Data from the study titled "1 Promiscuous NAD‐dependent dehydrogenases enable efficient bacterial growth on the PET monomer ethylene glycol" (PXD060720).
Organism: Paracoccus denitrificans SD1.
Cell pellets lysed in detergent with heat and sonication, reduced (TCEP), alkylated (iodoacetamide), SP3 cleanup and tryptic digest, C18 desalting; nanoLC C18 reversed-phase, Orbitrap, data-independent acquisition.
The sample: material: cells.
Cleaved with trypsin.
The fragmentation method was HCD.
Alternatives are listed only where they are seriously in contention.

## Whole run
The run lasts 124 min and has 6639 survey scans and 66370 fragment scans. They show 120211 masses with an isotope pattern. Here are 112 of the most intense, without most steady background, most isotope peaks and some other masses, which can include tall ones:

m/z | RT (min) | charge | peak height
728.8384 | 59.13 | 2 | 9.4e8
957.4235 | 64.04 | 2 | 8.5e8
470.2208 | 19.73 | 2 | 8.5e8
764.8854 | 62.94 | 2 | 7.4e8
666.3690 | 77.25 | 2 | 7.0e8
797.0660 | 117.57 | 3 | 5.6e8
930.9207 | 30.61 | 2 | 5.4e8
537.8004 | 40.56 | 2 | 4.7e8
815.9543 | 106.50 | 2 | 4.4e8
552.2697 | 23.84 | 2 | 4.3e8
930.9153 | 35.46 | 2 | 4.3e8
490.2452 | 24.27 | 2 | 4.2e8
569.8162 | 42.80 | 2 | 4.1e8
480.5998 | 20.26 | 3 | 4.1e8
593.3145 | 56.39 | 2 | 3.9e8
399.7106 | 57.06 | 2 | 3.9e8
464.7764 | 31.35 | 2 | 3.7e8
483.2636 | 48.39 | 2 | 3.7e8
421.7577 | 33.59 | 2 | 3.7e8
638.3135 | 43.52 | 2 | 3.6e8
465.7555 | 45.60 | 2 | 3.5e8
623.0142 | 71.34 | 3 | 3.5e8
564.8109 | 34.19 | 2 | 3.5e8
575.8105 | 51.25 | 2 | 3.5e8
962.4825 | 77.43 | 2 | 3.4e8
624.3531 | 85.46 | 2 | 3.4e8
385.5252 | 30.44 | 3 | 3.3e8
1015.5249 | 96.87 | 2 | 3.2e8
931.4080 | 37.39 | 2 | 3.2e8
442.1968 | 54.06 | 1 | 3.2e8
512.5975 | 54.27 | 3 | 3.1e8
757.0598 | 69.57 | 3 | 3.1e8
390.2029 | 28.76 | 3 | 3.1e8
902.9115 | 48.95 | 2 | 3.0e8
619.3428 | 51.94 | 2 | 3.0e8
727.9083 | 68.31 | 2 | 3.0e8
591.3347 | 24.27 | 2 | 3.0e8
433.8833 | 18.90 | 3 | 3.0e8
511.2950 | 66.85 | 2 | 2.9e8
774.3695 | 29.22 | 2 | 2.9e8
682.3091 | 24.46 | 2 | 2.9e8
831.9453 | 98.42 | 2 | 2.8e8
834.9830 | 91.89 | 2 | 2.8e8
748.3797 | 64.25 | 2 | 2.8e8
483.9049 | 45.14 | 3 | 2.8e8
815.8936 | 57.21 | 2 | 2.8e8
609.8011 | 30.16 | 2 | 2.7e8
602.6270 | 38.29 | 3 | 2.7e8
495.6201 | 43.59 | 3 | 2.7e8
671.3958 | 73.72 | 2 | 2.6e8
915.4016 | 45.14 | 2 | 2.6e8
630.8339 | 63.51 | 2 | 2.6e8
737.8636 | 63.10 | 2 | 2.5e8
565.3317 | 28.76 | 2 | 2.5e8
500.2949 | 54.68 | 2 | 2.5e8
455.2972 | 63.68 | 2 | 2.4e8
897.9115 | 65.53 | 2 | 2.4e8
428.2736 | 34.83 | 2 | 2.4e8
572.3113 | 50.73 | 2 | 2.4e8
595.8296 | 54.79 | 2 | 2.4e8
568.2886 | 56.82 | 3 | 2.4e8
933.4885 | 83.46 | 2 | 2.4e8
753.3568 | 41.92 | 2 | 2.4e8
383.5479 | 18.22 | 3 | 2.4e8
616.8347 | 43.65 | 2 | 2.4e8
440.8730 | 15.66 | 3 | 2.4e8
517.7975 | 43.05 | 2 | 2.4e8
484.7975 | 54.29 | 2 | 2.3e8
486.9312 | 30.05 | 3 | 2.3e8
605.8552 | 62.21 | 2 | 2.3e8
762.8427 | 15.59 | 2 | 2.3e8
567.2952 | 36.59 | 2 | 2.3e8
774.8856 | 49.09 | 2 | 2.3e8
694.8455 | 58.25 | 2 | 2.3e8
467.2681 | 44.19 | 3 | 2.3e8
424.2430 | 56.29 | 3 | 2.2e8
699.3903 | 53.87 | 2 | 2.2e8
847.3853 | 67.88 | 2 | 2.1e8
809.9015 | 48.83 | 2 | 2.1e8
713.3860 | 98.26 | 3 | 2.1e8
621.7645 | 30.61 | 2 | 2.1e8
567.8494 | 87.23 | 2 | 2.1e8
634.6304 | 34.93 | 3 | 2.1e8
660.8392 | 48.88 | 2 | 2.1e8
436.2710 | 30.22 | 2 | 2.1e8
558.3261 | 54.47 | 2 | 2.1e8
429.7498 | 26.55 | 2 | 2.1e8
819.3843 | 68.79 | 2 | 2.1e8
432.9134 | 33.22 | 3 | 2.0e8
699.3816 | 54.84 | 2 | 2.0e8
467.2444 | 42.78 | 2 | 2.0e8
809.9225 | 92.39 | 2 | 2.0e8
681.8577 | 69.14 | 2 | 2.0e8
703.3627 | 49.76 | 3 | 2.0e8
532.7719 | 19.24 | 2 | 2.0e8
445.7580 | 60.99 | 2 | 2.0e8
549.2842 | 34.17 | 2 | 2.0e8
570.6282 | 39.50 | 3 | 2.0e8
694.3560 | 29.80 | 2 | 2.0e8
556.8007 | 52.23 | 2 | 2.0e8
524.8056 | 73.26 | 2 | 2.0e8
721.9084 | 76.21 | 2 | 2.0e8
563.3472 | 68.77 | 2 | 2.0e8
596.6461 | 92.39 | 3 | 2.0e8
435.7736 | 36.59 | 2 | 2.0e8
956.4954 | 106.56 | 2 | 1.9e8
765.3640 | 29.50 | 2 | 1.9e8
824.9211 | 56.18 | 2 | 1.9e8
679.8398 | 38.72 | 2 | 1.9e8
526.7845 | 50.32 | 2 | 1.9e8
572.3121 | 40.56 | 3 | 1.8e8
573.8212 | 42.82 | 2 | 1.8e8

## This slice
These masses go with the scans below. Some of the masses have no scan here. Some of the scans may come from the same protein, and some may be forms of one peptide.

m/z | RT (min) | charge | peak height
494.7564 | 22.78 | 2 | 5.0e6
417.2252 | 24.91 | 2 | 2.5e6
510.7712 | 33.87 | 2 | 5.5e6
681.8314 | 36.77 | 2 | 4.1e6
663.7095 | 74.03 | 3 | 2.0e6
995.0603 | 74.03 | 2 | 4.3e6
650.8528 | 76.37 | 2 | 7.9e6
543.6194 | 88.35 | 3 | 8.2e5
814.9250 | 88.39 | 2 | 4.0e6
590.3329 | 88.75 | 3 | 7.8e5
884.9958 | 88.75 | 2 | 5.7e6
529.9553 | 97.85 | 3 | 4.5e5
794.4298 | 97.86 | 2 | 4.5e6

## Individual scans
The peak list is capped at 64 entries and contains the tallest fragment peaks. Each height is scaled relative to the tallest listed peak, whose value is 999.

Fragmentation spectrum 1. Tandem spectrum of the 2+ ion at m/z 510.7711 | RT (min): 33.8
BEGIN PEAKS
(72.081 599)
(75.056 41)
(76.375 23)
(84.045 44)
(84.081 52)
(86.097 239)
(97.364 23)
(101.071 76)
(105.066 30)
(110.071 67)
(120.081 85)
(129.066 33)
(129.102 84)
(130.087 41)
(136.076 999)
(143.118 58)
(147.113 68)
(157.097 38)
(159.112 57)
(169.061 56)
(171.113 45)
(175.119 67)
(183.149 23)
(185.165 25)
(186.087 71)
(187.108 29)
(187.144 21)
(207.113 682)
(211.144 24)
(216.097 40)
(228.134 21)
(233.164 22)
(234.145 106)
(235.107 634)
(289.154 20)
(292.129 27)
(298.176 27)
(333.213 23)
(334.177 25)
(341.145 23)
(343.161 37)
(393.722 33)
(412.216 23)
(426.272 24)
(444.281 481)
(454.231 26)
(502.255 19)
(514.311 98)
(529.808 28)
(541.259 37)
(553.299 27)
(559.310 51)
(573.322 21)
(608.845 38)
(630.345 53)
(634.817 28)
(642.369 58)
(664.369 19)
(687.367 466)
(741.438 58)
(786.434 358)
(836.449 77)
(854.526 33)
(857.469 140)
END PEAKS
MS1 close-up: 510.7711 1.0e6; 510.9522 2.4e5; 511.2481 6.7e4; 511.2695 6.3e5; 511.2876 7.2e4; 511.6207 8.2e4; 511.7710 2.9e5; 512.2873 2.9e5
Annotation:
| m/z | ion |
|---|---|
| 147.113 | y1 +K |
| 234.145 | y2 +S |
| 444.281 | y4 +PL |
| 559.310 | y5 +D |
| 630.345 | y6 +A |
| 687.367 | y7 +G |
| 786.434 | y8 +V |
| 393.722 | y8++ |
| 857.469 | y9 +A |
| 235.107 | b2 +YA |
| 334.177 | b3 +V |
| 129.102 | y1-H2O |
| 130.087 | y1-NH3 |
| 426.272 | y4-H2O |
| 207.113 | a2 |
| 502.255 | precursor-NH3++ |
| 101.071 | internal-GA-CO |
| 129.066 | internal-GA |
| 143.118 | internal-AV-CO |
| 157.097 | internal-VG |
| 171.113 | internal-AV |
| 183.149 | internal-PL-CO |
| 211.144 | internal-PL |
| 228.134 | internal-AVG |
| 298.176 | internal-PLS |
| 341.145 | internal-GADP |
| 343.161 | internal-VGAD |
| 72.081 | V immonium |
| 84.081 | K-NH3 immonium |
| 86.097 | L/I immonium |
| 136.076 | Y immonium |
Candidate sequences:
1. YAVGADPLSK (prob. 99%)
Source protein: Phosphoglucosamine mutase (glmM, A1AZG3)

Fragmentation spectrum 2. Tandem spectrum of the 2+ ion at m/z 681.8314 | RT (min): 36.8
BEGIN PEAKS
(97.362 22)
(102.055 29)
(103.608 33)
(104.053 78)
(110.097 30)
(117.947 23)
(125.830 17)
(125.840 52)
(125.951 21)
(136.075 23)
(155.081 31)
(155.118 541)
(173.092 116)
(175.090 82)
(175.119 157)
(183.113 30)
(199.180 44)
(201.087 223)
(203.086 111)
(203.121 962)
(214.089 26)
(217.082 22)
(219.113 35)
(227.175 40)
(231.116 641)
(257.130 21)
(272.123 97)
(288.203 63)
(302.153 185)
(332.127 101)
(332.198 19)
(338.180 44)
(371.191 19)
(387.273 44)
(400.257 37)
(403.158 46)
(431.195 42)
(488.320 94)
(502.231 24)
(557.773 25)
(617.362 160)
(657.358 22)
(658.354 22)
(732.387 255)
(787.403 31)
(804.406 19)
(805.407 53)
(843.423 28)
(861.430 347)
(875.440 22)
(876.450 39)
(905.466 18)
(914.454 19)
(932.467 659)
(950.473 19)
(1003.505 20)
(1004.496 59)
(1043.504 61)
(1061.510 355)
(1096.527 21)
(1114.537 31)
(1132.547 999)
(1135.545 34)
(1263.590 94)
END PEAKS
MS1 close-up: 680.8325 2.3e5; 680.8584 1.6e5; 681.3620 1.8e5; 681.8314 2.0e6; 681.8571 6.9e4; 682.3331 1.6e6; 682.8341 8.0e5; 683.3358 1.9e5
Annotation:
| m/z | ion |
|---|---|
| 175.119 | y1 +R |
| 288.203 | y2 +L |
| 387.273 | y3 +V |
| 488.320 | y4 +T |
| 617.362 | y5 +E |
| 732.387 | y6 +D |
| 861.430 | y7 +E |
| 932.467 | y8 +A |
| 1061.510 | y9 +E |
| 1132.547 | y10 +A |
| 1263.590 | y11 +M |
| 231.116 | b2 +VM |
| 302.153 | b3 +A |
| 431.195 | b4 +E |
| 502.231 | b5 +A |
| 843.423 | y7-H2O |
| 914.454 | y8-H2O |
| 1043.504 | y9-H2O |
| 1114.537 | y10-H2O |
| 557.773 | y10-H2O++ |
| 203.121 | a2 |
| 173.092 | internal-AE-CO |
| 175.090 | internal-MA-CO |
| 201.087 | internal-AE |
| 203.086 | internal-MA |
| 272.123 | internal-AEA |
| 332.127 | internal-MAE |
| 102.055 | E immonium |
| 104.053 | M immonium |
Candidate sequences:
1. VMAEAEDETVLR (prob. 99%)
Source protein: Phosphoglucosamine mutase (glmM, A1AZG3)

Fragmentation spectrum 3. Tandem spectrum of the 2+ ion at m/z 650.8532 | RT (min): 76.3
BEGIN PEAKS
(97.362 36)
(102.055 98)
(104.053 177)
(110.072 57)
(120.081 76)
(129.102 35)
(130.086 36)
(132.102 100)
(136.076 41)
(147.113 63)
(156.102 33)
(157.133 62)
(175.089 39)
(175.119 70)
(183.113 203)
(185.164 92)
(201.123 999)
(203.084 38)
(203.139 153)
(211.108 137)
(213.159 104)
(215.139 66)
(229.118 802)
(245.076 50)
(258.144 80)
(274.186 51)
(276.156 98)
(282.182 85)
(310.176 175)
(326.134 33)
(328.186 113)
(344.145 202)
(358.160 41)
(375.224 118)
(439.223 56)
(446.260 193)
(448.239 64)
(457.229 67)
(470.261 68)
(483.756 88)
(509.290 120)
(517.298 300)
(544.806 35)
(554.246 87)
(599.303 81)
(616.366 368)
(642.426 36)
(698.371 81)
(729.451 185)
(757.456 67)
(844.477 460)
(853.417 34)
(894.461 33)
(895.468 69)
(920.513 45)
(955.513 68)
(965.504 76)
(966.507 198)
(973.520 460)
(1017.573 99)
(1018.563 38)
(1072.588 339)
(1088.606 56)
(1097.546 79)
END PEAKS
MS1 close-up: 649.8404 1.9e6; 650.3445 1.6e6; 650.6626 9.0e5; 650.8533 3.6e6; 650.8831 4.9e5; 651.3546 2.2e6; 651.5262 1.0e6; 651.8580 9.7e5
Annotation:
| m/z | ion |
|---|---|
| 147.113 | y1 +K |
| 276.156 | y2 +E |
| 375.224 | y3 +V |
| 446.260 | y4 +A |
| 517.298 | y5 +A |
| 616.366 | y6 +V |
| 729.451 | y7 +I |
| 844.477 | y8 +D |
| 973.520 | y9 +E |
| 1072.588 | y10 +V |
| 229.118 | b2 +EV |
| 328.186 | b3 +V |
| 457.229 | b4 +E |
| 129.102 | y1-H2O |
| 130.086 | y1-NH3 |
| 258.144 | y2-H2O |
| 955.513 | y9-H2O |
| 211.108 | b2-H2O |
| 310.176 | b3-H2O |
| 439.223 | b4-H2O |
| 554.246 | b5-H2O |
| 102.055 | a1 |
| 201.123 | a2 |
| 185.164 | internal-IV-CO |
| 213.159 | internal-IV |
| 245.076 | internal-ED |
| 326.134 | internal-VED-H2O |
| 344.145 | internal-VED |
| 358.160 | internal-EDI |
Candidate sequences:
1. EVVEDIVAAVEK (prob. 99%)
Source protein: Phosphoglucosamine mutase (glmM, A1AZG3)

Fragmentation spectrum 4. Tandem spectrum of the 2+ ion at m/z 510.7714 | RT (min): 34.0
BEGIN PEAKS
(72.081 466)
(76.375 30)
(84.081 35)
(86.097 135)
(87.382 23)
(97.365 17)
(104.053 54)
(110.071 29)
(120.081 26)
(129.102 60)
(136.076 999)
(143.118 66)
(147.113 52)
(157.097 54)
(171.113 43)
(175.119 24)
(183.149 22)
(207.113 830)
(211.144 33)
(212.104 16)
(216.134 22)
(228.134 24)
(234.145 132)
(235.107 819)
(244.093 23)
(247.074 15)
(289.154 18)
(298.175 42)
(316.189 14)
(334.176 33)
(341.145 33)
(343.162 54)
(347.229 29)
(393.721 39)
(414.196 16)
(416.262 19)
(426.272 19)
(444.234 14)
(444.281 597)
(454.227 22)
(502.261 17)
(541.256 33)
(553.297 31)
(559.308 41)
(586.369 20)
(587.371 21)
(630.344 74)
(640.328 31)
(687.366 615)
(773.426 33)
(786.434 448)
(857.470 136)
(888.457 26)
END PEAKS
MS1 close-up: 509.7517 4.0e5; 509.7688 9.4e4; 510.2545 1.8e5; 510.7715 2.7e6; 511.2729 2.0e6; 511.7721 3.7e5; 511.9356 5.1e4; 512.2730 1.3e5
Same precursor as scan 1 and at about the same time. Recurring here: scan 1's y2, y4, y5, y6, y7, y8, y8++ and y9.
Annotation:
| m/z | ion |
|---|---|
| 147.113 | y1 +K |
| 234.145 | y2 +S |
| 347.229 | y3 +L |
| 444.281 | y4 +P |
| 559.308 | y5 +D |
| 630.344 | y6 +A |
| 687.366 | y7 +G |
| 786.434 | y8 +V |
| 393.721 | y8++ |
| 857.470 | y9 +A |
| 235.107 | b2 +YA |
| 334.176 | b3 +V |
| 129.102 | y1-H2O |
| 216.134 | y2-H2O |
| 426.272 | y4-H2O |
| 207.113 | a2 |
| 502.261 | precursor-NH3++ |
| 143.118 | internal-AV-CO |
| 157.097 | internal-VG |
| 171.113 | internal-AV |
| 183.149 | internal-PL-CO |
| 211.144 | internal-PL |
| 228.134 | internal-AVG |
| 244.093 | internal-GAD |
| 298.175 | internal-PLS |
| 341.145 | internal-GADP |
| 343.162 | internal-VGAD |
| 72.081 | V immonium |
| 84.081 | K-NH3 immonium |
| 86.097 | L/I immonium |
| 136.076 | Y immonium |
Candidate sequences:
1. YAVGADPLSK (prob. 99%)
Source protein: Phosphoglucosamine mutase (glmM, A1AZG3)

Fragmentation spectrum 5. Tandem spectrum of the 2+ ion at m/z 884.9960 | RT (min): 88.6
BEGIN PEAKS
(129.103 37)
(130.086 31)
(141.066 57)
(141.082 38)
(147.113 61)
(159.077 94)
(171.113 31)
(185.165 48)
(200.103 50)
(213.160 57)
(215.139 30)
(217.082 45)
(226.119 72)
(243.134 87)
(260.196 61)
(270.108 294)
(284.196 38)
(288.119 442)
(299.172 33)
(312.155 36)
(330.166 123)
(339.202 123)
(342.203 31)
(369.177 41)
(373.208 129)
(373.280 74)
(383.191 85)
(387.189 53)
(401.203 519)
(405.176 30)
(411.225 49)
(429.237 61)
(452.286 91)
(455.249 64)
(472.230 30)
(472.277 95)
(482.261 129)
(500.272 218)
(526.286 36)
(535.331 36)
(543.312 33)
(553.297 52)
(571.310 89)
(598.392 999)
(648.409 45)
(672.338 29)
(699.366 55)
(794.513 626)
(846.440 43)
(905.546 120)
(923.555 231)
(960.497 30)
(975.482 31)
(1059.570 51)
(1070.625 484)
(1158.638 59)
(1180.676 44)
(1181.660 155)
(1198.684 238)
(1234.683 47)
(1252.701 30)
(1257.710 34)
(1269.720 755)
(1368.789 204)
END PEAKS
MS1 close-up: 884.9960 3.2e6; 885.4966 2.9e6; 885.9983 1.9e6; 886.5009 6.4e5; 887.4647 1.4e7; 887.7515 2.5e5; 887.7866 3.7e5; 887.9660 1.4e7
Annotation:
| m/z | ion |
|---|---|
| 147.113 | y1 +K |
| 260.196 | y2 +L |
| 373.280 | y3 +L |
| 598.392 | y5 +PQ |
| 794.513 | y7 +PV |
| 923.555 | y8 +E |
| 1070.625 | y9 +F |
| 1198.684 | y10 +Q |
| 1269.720 | y11 +A |
| 1368.789 | y12 +V |
| 159.077 | b2 +AS |
| 288.119 | b3 +E |
| 401.203 | b4 +L |
| 500.272 | b5 +V |
| 571.310 | b6 +A |
| 699.366 | b7 +Q |
| 846.440 | b8 +F |
| 975.482 | b9 +E |
| 129.103 | y1-H2O |
| 130.086 | y1-NH3 |
| 905.546 | y8-H2O |
| 1180.676 | y10-H2O |
| 1181.660 | y10-NH3 |
| 1252.701 | y11-NH3 |
| 141.066 | b2-H2O |
| 270.108 | b3-H2O |
| 383.191 | b4-H2O |
| 482.261 | b5-H2O |
| 553.297 | b6-H2O |
| 373.208 | a4 |
| 472.277 | a5 |
| 543.312 | a6 |
| 171.113 | internal-VA |
| 185.165 | internal-LV-CO |
| 200.103 | internal-AQ |
| 213.160 | internal-LV |
| 215.139 | internal-EL-CO |
| 217.082 | internal-SE |
| 226.119 | internal-PQ |
| 243.134 | internal-EL |
| 284.196 | internal-LVA |
| 299.172 | internal-VAQ |
| 312.155 | internal-SEL-H2O |
| 330.166 | internal-SEL |
| 339.202 | internal-PQL |
| 342.203 | internal-ELV |
| 405.176 | internal-QFE |
| 429.237 | internal-SELV |
| 452.286 | internal-PQLL |
| 648.409 | internal-PVPQLL |
Candidate sequences:
1. ASELVAQFEPVPQLLK (prob. 99%)
Source protein: Phosphoglucosamine mutase (glmM, A1AZG3)
Probable co-eluting peptide: AAAGELVVVDSLNIAEAK, 2+, precursor 885.49. Ions: y9 960.497, y10 1059.570, y11 1158.638, y12 1257.710

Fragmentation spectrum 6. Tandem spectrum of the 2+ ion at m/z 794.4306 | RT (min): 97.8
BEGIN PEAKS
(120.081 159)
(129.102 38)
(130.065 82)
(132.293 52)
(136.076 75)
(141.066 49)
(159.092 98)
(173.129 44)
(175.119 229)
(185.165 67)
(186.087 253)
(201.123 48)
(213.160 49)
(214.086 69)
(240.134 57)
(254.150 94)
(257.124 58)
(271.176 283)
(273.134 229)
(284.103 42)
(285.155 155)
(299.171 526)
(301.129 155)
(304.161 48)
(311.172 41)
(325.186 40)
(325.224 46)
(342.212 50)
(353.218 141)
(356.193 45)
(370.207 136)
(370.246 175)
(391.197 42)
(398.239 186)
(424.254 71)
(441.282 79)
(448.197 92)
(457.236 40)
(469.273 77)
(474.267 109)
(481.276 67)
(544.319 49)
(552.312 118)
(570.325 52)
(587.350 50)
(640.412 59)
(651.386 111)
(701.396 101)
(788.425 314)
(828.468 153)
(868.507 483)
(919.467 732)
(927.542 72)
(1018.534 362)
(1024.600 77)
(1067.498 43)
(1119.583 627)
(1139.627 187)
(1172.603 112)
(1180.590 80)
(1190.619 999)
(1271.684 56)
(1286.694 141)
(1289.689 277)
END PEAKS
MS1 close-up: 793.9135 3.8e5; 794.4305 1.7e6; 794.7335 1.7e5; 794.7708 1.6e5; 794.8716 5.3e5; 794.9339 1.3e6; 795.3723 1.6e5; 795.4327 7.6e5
Annotation:
| m/z | ion |
|---|---|
| 175.119 | y1 +R |
| 304.161 | y2 +E |
| 474.267 | y4 +GL |
| 587.350 | y5 +L |
| 701.396 | y6 +N |
| 788.425 | y7 +S |
| 919.467 | y8 +M |
| 1018.534 | y9 +V |
| 1119.583 | y10 +T |
| 1190.619 | y11 +A |
| 1289.689 | y12 +V |
| 186.087 | b3 +GGA |
| 299.171 | b4 +L |
| 398.239 | b5 +V |
| 469.273 | b6 +A |
| 570.325 | b7 +T |
| 457.236 | y4-NH3 |
| 1172.603 | y11-H2O |
| 1271.684 | y12-H2O |
| 552.312 | b7-H2O |
| 651.386 | b8-H2O |
| 271.176 | a4 |
| 370.246 | a5 |
| 441.282 | a6 |
| 173.129 | internal-TV-CO |
| 185.165 | internal-LV-CO |
| 201.123 | internal-TV |
| 213.160 | internal-LV |
| 285.155 | internal-NLG |
Candidate sequences:
1. GGALVATVMSNLGLER (prob. 99%)
Source protein: Phosphoglucosamine mutase (glmM, A1AZG3)

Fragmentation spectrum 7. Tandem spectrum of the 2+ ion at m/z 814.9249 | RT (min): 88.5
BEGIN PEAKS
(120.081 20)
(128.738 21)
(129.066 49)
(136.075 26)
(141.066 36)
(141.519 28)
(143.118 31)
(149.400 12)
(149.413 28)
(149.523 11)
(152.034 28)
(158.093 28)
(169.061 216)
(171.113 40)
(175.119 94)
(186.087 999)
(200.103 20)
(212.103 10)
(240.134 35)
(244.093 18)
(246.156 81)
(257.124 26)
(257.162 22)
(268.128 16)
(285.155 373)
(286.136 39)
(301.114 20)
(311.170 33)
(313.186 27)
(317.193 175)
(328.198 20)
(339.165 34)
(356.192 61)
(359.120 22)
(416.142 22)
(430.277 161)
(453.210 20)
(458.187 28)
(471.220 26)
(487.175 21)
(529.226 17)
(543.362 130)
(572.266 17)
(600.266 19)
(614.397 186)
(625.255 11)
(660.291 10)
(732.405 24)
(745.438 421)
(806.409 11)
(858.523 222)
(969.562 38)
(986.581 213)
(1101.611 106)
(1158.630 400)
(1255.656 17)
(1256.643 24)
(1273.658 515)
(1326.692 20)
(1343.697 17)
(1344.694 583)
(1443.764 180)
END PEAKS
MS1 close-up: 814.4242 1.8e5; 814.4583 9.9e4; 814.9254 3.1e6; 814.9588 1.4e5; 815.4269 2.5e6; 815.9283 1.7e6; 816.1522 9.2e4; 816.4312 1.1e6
Annotation:
| m/z | ion |
|---|---|
| 175.119 | y1 +R |
| 246.156 | y2 +A |
| 317.193 | y3 +A |
| 430.277 | y4 +L |
| 543.362 | y5 +L |
| 614.397 | y6 +A |
| 745.438 | y7 +M |
| 858.523 | y8 +I |
| 986.581 | y9 +Q |
| 1101.611 | y10 +D |
| 1158.630 | y11 +G |
| 1273.658 | y12 +D |
| 1344.694 | y13 +A |
| 1443.764 | y14 +V |
| 186.087 | b2 +GQ |
| 285.155 | b3 +V |
| 356.192 | b4 +A |
| 471.220 | b5 +D |
| 969.562 | y9-NH3 |
| 1255.656 | y12-H2O |
| 1326.692 | y13-H2O |
| 169.061 | b2-NH3 |
| 268.128 | b3-NH3 |
| 339.165 | b4-NH3 |
| 453.210 | b5-H2O |
| 625.255 | b7-H2O |
| 158.093 | a2 |
| 257.162 | a3 |
| 328.198 | a4 |
| 806.409 | precursor-NH3++ |
| 143.118 | internal-VA-CO |
| 171.113 | internal-VA |
| 244.093 | internal-DQ |
| 301.114 | internal-GDQ |
| 359.120 | internal-ADGD |
| 416.142 | internal-DGDQ |
Candidate sequences:
1. GQVADGDQIMALLAAR (prob. 99%)
Source protein: Phosphoglucosamine mutase (glmM, A1AZG3)

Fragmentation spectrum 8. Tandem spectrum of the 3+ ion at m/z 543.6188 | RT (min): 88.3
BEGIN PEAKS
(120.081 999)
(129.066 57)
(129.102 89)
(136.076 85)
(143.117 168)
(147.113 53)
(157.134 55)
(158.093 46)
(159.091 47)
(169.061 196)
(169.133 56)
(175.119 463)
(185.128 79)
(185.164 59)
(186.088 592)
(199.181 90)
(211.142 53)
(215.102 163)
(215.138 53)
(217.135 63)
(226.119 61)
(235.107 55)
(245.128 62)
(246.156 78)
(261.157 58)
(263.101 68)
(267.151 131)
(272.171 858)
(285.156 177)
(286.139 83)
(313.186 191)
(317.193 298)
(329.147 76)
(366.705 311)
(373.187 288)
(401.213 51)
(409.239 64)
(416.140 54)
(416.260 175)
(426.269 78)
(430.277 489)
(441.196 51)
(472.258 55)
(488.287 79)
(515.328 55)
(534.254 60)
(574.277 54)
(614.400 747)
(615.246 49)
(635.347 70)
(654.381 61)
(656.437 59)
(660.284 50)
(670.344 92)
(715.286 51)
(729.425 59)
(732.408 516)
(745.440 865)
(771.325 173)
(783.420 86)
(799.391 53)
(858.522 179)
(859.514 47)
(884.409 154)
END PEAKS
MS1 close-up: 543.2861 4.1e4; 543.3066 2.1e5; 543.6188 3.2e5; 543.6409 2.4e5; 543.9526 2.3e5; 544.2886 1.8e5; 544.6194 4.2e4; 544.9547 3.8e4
The same neutral mass as scan 7, at another charge and at about the same time. Shared peaks include that scan's b3, y1, y2, y3, y4, y6, y7 and y8.
Annotation:
| m/z | ion |
|---|---|
| 175.119 | y1 +R |
| 246.156 | y2 +A |
| 317.193 | y3 +A |
| 430.277 | y4 +L |
| 614.400 | y6 +AL |
| 745.440 | y7 +M |
| 858.522 | y8 +I |
| 186.088 | b2 +GQ |
| 285.156 | b3 +V |
| 771.325 | b8 |
| 884.409 | b9 +I |
| 169.061 | b2-NH3 |
| 158.093 | a2 |
| 157.134 | internal-AL-CO |
| 185.128 | internal-AL |
| 286.139 | internal-VAD |
| 416.140 | internal-DGDQ |
Candidate sequences:
1. GQVADGDQIMALLAAR (prob. 99%)
Source protein: Phosphoglucosamine mutase (glmM, A1AZG3)
Probable co-eluting peptide: QAIILDEIPFQVNK, 3+, precursor 543.31. Ions: y1 147.113, y2 261.157, b3 313.186, b4 426.269, y5 635.347, b6 654.381, y6 732.408, b7 783.420

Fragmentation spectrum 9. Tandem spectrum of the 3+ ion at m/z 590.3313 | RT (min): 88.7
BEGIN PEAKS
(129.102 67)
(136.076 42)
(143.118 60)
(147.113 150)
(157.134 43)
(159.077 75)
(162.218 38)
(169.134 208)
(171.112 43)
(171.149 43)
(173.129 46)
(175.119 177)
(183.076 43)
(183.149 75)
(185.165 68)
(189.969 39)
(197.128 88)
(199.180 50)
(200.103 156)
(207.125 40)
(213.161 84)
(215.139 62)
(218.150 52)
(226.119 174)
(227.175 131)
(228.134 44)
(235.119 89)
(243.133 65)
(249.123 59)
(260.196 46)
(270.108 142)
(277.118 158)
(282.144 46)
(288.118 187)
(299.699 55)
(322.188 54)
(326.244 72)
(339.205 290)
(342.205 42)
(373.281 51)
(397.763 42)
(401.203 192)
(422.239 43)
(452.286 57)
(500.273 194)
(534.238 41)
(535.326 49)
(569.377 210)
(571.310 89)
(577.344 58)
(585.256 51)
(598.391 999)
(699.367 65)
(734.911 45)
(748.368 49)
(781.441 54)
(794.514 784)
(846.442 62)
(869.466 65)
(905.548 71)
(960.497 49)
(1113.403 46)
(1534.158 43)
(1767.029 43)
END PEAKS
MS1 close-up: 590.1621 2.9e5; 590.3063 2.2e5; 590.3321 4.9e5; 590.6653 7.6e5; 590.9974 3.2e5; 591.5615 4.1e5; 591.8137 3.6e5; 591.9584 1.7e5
Same neutral mass as scan 5, at another charge and at about the same time. Shared peaks include scan 5's b6, b7, b8, y1, y2, y3, y5 and y7.
Annotation:
| m/z | ion |
|---|---|
| 147.113 | y1 +K |
| 260.196 | y2 +L |
| 373.281 | y3 +L |
| 598.391 | y5 +PQ |
| 299.699 | y5++ |
| 794.514 | y7 +PV |
| 397.763 | y7++ |
| 159.077 | b2 +AS |
| 288.118 | b3 +E |
| 401.203 | b4 +L |
| 500.273 | b5 +V |
| 571.310 | b6 +A |
| 699.367 | b7 +Q |
| 846.442 | b8 +F |
| 129.102 | y1-H2O |
| 905.548 | y8-H2O |
| 270.108 | b3-H2O |
| 143.118 | internal-VA-CO |
| 169.134 | internal-PV-CO |
| 171.112 | internal-VA |
| 185.165 | internal-LV-CO |
| 197.128 | internal-PV |
| 199.180 | internal-LL-CO |
| 200.103 | internal-AQ |
| 213.161 | internal-LV |
| 215.139 | internal-EL-CO |
| 226.119 | internal-PQ |
| 227.175 | internal-LL |
| 243.133 | internal-EL |
| 249.123 | internal-FE-CO |
| 277.118 | internal-FE |
| 339.205 | internal-PQL |
| 342.205 | internal-ELV |
| 422.239 | internal-PVPQ |
| 452.286 | internal-PQLL |
| 535.326 | internal-PVPQL |
Candidate sequences:
1. ASELVAQFEPVPQLLK (prob. 99%)
Source protein: Phosphoglucosamine mutase (glmM, A1AZG3)

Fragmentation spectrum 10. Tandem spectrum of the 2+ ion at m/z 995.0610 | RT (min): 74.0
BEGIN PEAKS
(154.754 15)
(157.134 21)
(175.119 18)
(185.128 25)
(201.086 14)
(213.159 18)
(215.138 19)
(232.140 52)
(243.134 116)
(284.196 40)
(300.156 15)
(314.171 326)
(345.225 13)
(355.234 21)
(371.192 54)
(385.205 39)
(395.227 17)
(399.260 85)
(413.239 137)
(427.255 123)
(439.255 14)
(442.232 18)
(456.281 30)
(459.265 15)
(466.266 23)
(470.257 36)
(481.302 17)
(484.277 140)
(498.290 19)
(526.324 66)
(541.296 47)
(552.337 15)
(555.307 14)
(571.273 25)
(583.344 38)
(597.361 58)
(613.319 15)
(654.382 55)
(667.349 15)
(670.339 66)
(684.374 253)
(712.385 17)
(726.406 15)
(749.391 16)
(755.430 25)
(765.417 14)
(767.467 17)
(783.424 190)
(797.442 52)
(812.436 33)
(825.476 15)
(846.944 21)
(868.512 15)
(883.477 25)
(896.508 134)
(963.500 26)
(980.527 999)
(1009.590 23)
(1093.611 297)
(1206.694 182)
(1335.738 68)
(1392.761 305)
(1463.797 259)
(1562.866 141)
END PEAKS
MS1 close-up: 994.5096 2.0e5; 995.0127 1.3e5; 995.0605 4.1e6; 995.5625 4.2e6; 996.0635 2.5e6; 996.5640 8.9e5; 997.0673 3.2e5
Annotation:
| m/z | ion |
|---|---|
| 175.119 | y1 +R |
| 232.140 | y2 +G |
| 345.225 | y3 +I |
| 459.265 | y4 +N |
| 684.374 | y6 +PQ |
| 812.436 | y7 +Q |
| 883.477 | y8 +A |
| 980.527 | y9 +P |
| 1093.611 | y10 +I |
| 1206.694 | y11 +I |
| 1335.738 | y12 +E |
| 1392.761 | y13 +G |
| 1463.797 | y14 +A |
| 1562.866 | y15 +V |
| 243.134 | b2 +IE |
| 314.171 | b3 +A |
| 427.255 | b4 +I |
| 526.324 | b5 +V |
| 597.361 | b6 +A |
| 654.382 | b7 +G |
| 783.424 | b8 +E |
| 896.508 | b9 +I |
| 1009.590 | b10 +I |
| 667.349 | y6-NH3 |
| 963.500 | y9-NH3 |
| 765.417 | b8-H2O |
| 215.138 | a2 |
| 399.260 | a4 |
| 755.430 | a8 |
| 868.512 | a9 |
| 157.134 | internal-AI-CO |
| 185.128 | internal-AI |
| 201.086 | internal-EA |
| 213.159 | internal-IV |
| 284.196 | internal-AIV |
| 300.156 | internal-GEI |
| 355.234 | internal-AIVA |
| 371.192 | internal-AGEI |
| 413.239 | internal-EAIV |
Candidate sequences:
1. IEAIVAGEIIPAQPQNIGR (prob. 99%)
Source protein: Phosphoglucosamine mutase (glmM, A1AZG3)

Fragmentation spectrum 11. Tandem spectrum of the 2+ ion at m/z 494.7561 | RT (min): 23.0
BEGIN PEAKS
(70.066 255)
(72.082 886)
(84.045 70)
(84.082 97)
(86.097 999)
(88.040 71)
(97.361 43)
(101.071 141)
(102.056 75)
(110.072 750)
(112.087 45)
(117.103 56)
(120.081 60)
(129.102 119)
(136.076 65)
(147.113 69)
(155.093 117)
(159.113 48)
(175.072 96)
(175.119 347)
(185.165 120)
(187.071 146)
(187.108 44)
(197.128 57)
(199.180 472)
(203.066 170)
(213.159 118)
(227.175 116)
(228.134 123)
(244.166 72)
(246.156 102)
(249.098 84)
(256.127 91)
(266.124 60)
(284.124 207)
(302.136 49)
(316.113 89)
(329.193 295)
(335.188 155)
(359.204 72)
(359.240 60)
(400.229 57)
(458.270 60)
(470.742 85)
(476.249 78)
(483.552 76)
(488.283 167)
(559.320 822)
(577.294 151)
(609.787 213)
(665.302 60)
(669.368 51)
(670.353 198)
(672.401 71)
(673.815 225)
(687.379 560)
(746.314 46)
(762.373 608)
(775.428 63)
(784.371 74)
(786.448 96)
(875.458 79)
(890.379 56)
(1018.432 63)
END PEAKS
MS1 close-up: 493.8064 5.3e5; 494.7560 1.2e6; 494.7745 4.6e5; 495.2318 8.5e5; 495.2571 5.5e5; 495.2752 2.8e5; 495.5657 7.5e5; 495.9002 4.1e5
Annotation:
| m/z | ion |
|---|---|
| 175.119 | y1 +R |
| 246.156 | y2 +A |
| 359.240 | y3 +I |
| 488.283 | y4 +E |
| 559.320 | y5 +A |
| 687.379 | y6 +Q |
| 786.448 | y7 +V |
| 203.066 | b2 +DS |
| 302.136 | b3 +V |
| 669.368 | y6-H2O |
| 670.353 | y6-NH3 |
| 335.188 | y6-H2O++ |
| 284.124 | b3-H2O |
| 88.040 | a1 |
| 175.072 | a2 |
| 159.113 | internal-SV-CO |
| 187.108 | internal-SV |
| 228.134 | internal-VQ |
| 72.082 | V immonium |
| 84.045 | E-H2O immonium |
| 86.097 | L/I immonium |
| 101.071 | Q immonium |
| 102.056 | E immonium |
| 112.087 | R-NH3 immonium |
Candidate sequences:
1. DSVQAEIAR (prob. 99%)
Source protein: Phosphoglucosamine mutase (glmM, A1AZG3)

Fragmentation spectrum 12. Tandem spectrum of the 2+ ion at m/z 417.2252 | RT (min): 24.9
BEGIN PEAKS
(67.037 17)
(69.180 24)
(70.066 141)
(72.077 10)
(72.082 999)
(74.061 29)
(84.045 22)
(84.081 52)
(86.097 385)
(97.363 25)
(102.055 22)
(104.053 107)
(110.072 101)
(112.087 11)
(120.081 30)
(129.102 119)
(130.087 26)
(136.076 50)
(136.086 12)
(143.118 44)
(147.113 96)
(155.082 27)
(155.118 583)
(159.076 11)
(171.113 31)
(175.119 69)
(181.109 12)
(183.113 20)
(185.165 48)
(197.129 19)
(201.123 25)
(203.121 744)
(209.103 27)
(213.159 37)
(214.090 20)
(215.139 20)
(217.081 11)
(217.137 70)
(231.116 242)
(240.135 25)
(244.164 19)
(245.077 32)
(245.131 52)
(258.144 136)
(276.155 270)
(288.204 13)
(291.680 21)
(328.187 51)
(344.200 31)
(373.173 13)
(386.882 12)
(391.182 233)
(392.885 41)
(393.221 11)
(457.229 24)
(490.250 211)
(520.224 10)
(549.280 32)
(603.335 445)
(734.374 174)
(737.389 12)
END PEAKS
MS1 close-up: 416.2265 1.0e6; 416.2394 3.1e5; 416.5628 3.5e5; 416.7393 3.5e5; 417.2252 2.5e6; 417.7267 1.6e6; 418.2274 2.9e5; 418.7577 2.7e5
Annotation:
| m/z | ion |
|---|---|
| 147.113 | y1 +K |
| 276.155 | y2 +E |
| 391.182 | y3 +D |
| 490.250 | y4 +V |
| 603.335 | y5 +I |
| 734.374 | y6 +M |
| 231.116 | b2 +VM |
| 344.200 | b3 +I |
| 129.102 | y1-H2O |
| 130.087 | y1-NH3 |
| 258.144 | y2-H2O |
| 373.173 | y3-H2O |
| 203.121 | a2 |
| 185.165 | internal-IV-CO |
| 213.159 | internal-IV |
| 217.081 | internal-DE-CO |
| 217.137 | internal-MI-CO |
| 245.077 | internal-DE |
| 245.131 | internal-MI |
| 328.187 | internal-IVD |
| 457.229 | internal-IVDE |
| 72.082 | V immonium |
| 84.045 | E-H2O immonium |
| 84.081 | K-NH3 immonium |
| 86.097 | L/I immonium |
| 102.055 | E immonium |
| 104.053 | M immonium |
Candidate sequences:
1. VMIVDEK (prob. 99%)
Source protein: Phosphoglucosamine mutase (glmM, A1AZG3)

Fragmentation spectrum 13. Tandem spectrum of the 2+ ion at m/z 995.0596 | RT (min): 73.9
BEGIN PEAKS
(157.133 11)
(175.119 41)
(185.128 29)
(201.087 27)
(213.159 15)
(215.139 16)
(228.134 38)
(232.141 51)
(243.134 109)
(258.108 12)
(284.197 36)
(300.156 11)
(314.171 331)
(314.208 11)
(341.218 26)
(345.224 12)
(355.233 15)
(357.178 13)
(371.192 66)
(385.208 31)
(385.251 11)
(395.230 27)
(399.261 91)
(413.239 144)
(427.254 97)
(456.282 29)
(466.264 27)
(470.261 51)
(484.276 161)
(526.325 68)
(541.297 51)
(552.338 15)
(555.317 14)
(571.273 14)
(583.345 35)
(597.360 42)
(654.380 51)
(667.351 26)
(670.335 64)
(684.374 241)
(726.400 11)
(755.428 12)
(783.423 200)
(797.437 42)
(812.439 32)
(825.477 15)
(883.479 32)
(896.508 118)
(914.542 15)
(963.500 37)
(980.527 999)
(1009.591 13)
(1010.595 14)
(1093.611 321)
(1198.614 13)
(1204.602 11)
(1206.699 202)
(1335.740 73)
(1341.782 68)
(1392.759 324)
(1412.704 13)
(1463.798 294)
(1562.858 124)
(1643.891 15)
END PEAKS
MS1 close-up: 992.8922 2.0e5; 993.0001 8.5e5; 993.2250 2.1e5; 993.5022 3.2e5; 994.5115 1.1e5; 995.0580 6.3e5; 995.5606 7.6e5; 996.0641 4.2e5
The same precursor as scan 10 and at about the same time. The peaks in common include that scan's y8, y9, y10, y11, y12, y13, y14 and y15.
Annotation:
| m/z | ion |
|---|---|
| 175.119 | y1 +R |
| 232.141 | y2 +G |
| 345.224 | y3 +I |
| 684.374 | y6 +PQN |
| 812.439 | y7 +Q |
| 883.479 | y8 +A |
| 980.527 | y9 +P |
| 1093.611 | y10 +I |
| 1206.699 | y11 +I |
| 1335.740 | y12 +E |
| 1392.759 | y13 +G |
| 1463.798 | y14 +A |
| 1562.858 | y15 +V |
| 243.134 | b2 +IE |
| 314.171 | b3 +A |
| 427.254 | b4 +I |
| 526.325 | b5 +V |
| 597.360 | b6 +A |
| 654.380 | b7 +G |
| 783.423 | b8 +E |
| 896.508 | b9 +I |
| 1009.591 | b10 +I |
| 667.351 | y6-NH3 |
| 963.500 | y9-NH3 |
| 215.139 | a2 |
| 399.261 | a4 |
| 755.428 | a8 |
| 157.133 | internal-AI-CO |
| 185.128 | internal-AI |
| 201.087 | internal-EA |
| 213.159 | internal-IV |
| 228.134 | internal-NI |
| 258.108 | internal-AGE |
| 284.197 | internal-AIV |
| 300.156 | internal-GEI |
| 341.218 | internal-IVAG |
| 355.233 | internal-AIVA |
| 357.178 | internal-VAGE |
| 371.192 | internal-AGEI |
| 413.239 | internal-EAIV |
| 1010.595 | b10 iso1 |
Candidate sequences:
1. IEAIVAGEIIPAQPQNIGR (prob. 99%)
Source protein: Phosphoglucosamine mutase (glmM, A1AZG3)

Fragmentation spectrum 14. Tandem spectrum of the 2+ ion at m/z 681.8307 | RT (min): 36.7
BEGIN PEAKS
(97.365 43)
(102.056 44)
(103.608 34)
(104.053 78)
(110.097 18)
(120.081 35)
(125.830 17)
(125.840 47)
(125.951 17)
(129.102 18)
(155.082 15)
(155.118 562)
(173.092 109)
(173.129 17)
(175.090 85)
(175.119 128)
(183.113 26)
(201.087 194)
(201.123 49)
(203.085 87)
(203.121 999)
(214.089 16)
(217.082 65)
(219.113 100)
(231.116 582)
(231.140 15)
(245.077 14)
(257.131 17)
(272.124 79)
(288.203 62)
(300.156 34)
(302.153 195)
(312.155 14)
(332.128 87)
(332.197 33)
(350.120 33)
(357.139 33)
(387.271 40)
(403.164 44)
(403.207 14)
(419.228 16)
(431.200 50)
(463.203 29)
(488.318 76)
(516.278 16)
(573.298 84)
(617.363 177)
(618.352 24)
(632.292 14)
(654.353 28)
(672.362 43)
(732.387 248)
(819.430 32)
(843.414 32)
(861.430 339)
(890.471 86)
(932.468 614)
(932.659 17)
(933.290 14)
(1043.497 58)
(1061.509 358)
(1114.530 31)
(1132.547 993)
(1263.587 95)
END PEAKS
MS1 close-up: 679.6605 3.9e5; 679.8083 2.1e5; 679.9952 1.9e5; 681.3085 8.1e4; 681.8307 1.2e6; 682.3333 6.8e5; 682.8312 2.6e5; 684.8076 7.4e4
Same precursor as scan 2 and at about the same time. Recurring here: scan 2's y4, y5, y6, y7, y8, y9, y10 and y11.
Annotation:
| m/z | ion |
|---|---|
| 175.119 | y1 +R |
| 288.203 | y2 +L |
| 387.271 | y3 +V |
| 488.318 | y4 +T |
| 617.363 | y5 +E |
| 732.387 | y6 +D |
| 861.430 | y7 +E |
| 932.468 | y8 +A |
| 1061.509 | y9 +E |
| 1132.547 | y10 +A |
| 1263.587 | y11 +M |
| 632.292 | y11++ |
| 231.116 | b2 +VM |
| 302.153 | b3 +A |
| 431.200 | b4 +E |
| 843.414 | y7-H2O |
| 1043.497 | y9-H2O |
| 1114.530 | y10-H2O |
| 203.121 | a2 |
| 173.092 | internal-AE-CO |
| 173.129 | internal-TV-CO |
| 175.090 | internal-MA-CO |
| 183.113 | internal-TV-H2O |
| 201.087 | internal-AE |
| 201.123 | internal-TV |
| 203.085 | internal-MA |
| 217.082 | internal-ED-CO |
| 245.077 | internal-ED |
| 272.124 | internal-AEA |
| 332.128 | internal-MAE |
| 403.164 | internal-MAEA |
| 102.056 | E immonium |
| 104.053 | M immonium |
Candidate sequences:
1. VMAEAEDETVLR (prob. 99%)
Source protein: Phosphoglucosamine mutase (glmM, A1AZG3)

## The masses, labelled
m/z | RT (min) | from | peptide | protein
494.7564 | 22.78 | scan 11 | DSVQAEIAR | glmM
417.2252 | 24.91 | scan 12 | VMIVDEK | glmM
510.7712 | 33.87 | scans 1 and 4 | YAVGADPLSK | glmM
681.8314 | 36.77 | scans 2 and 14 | VMAEAEDETVLR | glmM
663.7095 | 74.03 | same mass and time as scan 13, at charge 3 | IEAIVAGEIIPAQPQNIGR | glmM
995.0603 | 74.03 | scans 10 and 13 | IEAIVAGEIIPAQPQNIGR | glmM
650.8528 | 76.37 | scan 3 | EVVEDIVAAVEK | glmM
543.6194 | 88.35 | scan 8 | GQVADGDQIMALLAAR | glmM
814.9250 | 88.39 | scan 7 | GQVADGDQIMALLAAR | glmM
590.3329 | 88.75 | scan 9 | ASELVAQFEPVPQLLK | glmM
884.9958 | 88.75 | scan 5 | ASELVAQFEPVPQLLK | glmM
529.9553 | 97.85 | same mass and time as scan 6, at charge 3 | GGALVATVMSNLGLER | glmM
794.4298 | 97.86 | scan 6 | GGALVATVMSNLGLER | glmM

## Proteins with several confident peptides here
- Scans 1, 2, 3, 4, 5, 6, 7, 8, 9, 10, 11, 12, 13 and 14: 9 peptides of Phosphoglucosamine mutase (glmM, A1AZG3). These scans cover residues 130-148, 248-270, 279-294, 361-376, 380-398 and 422-445 of its 447 residues.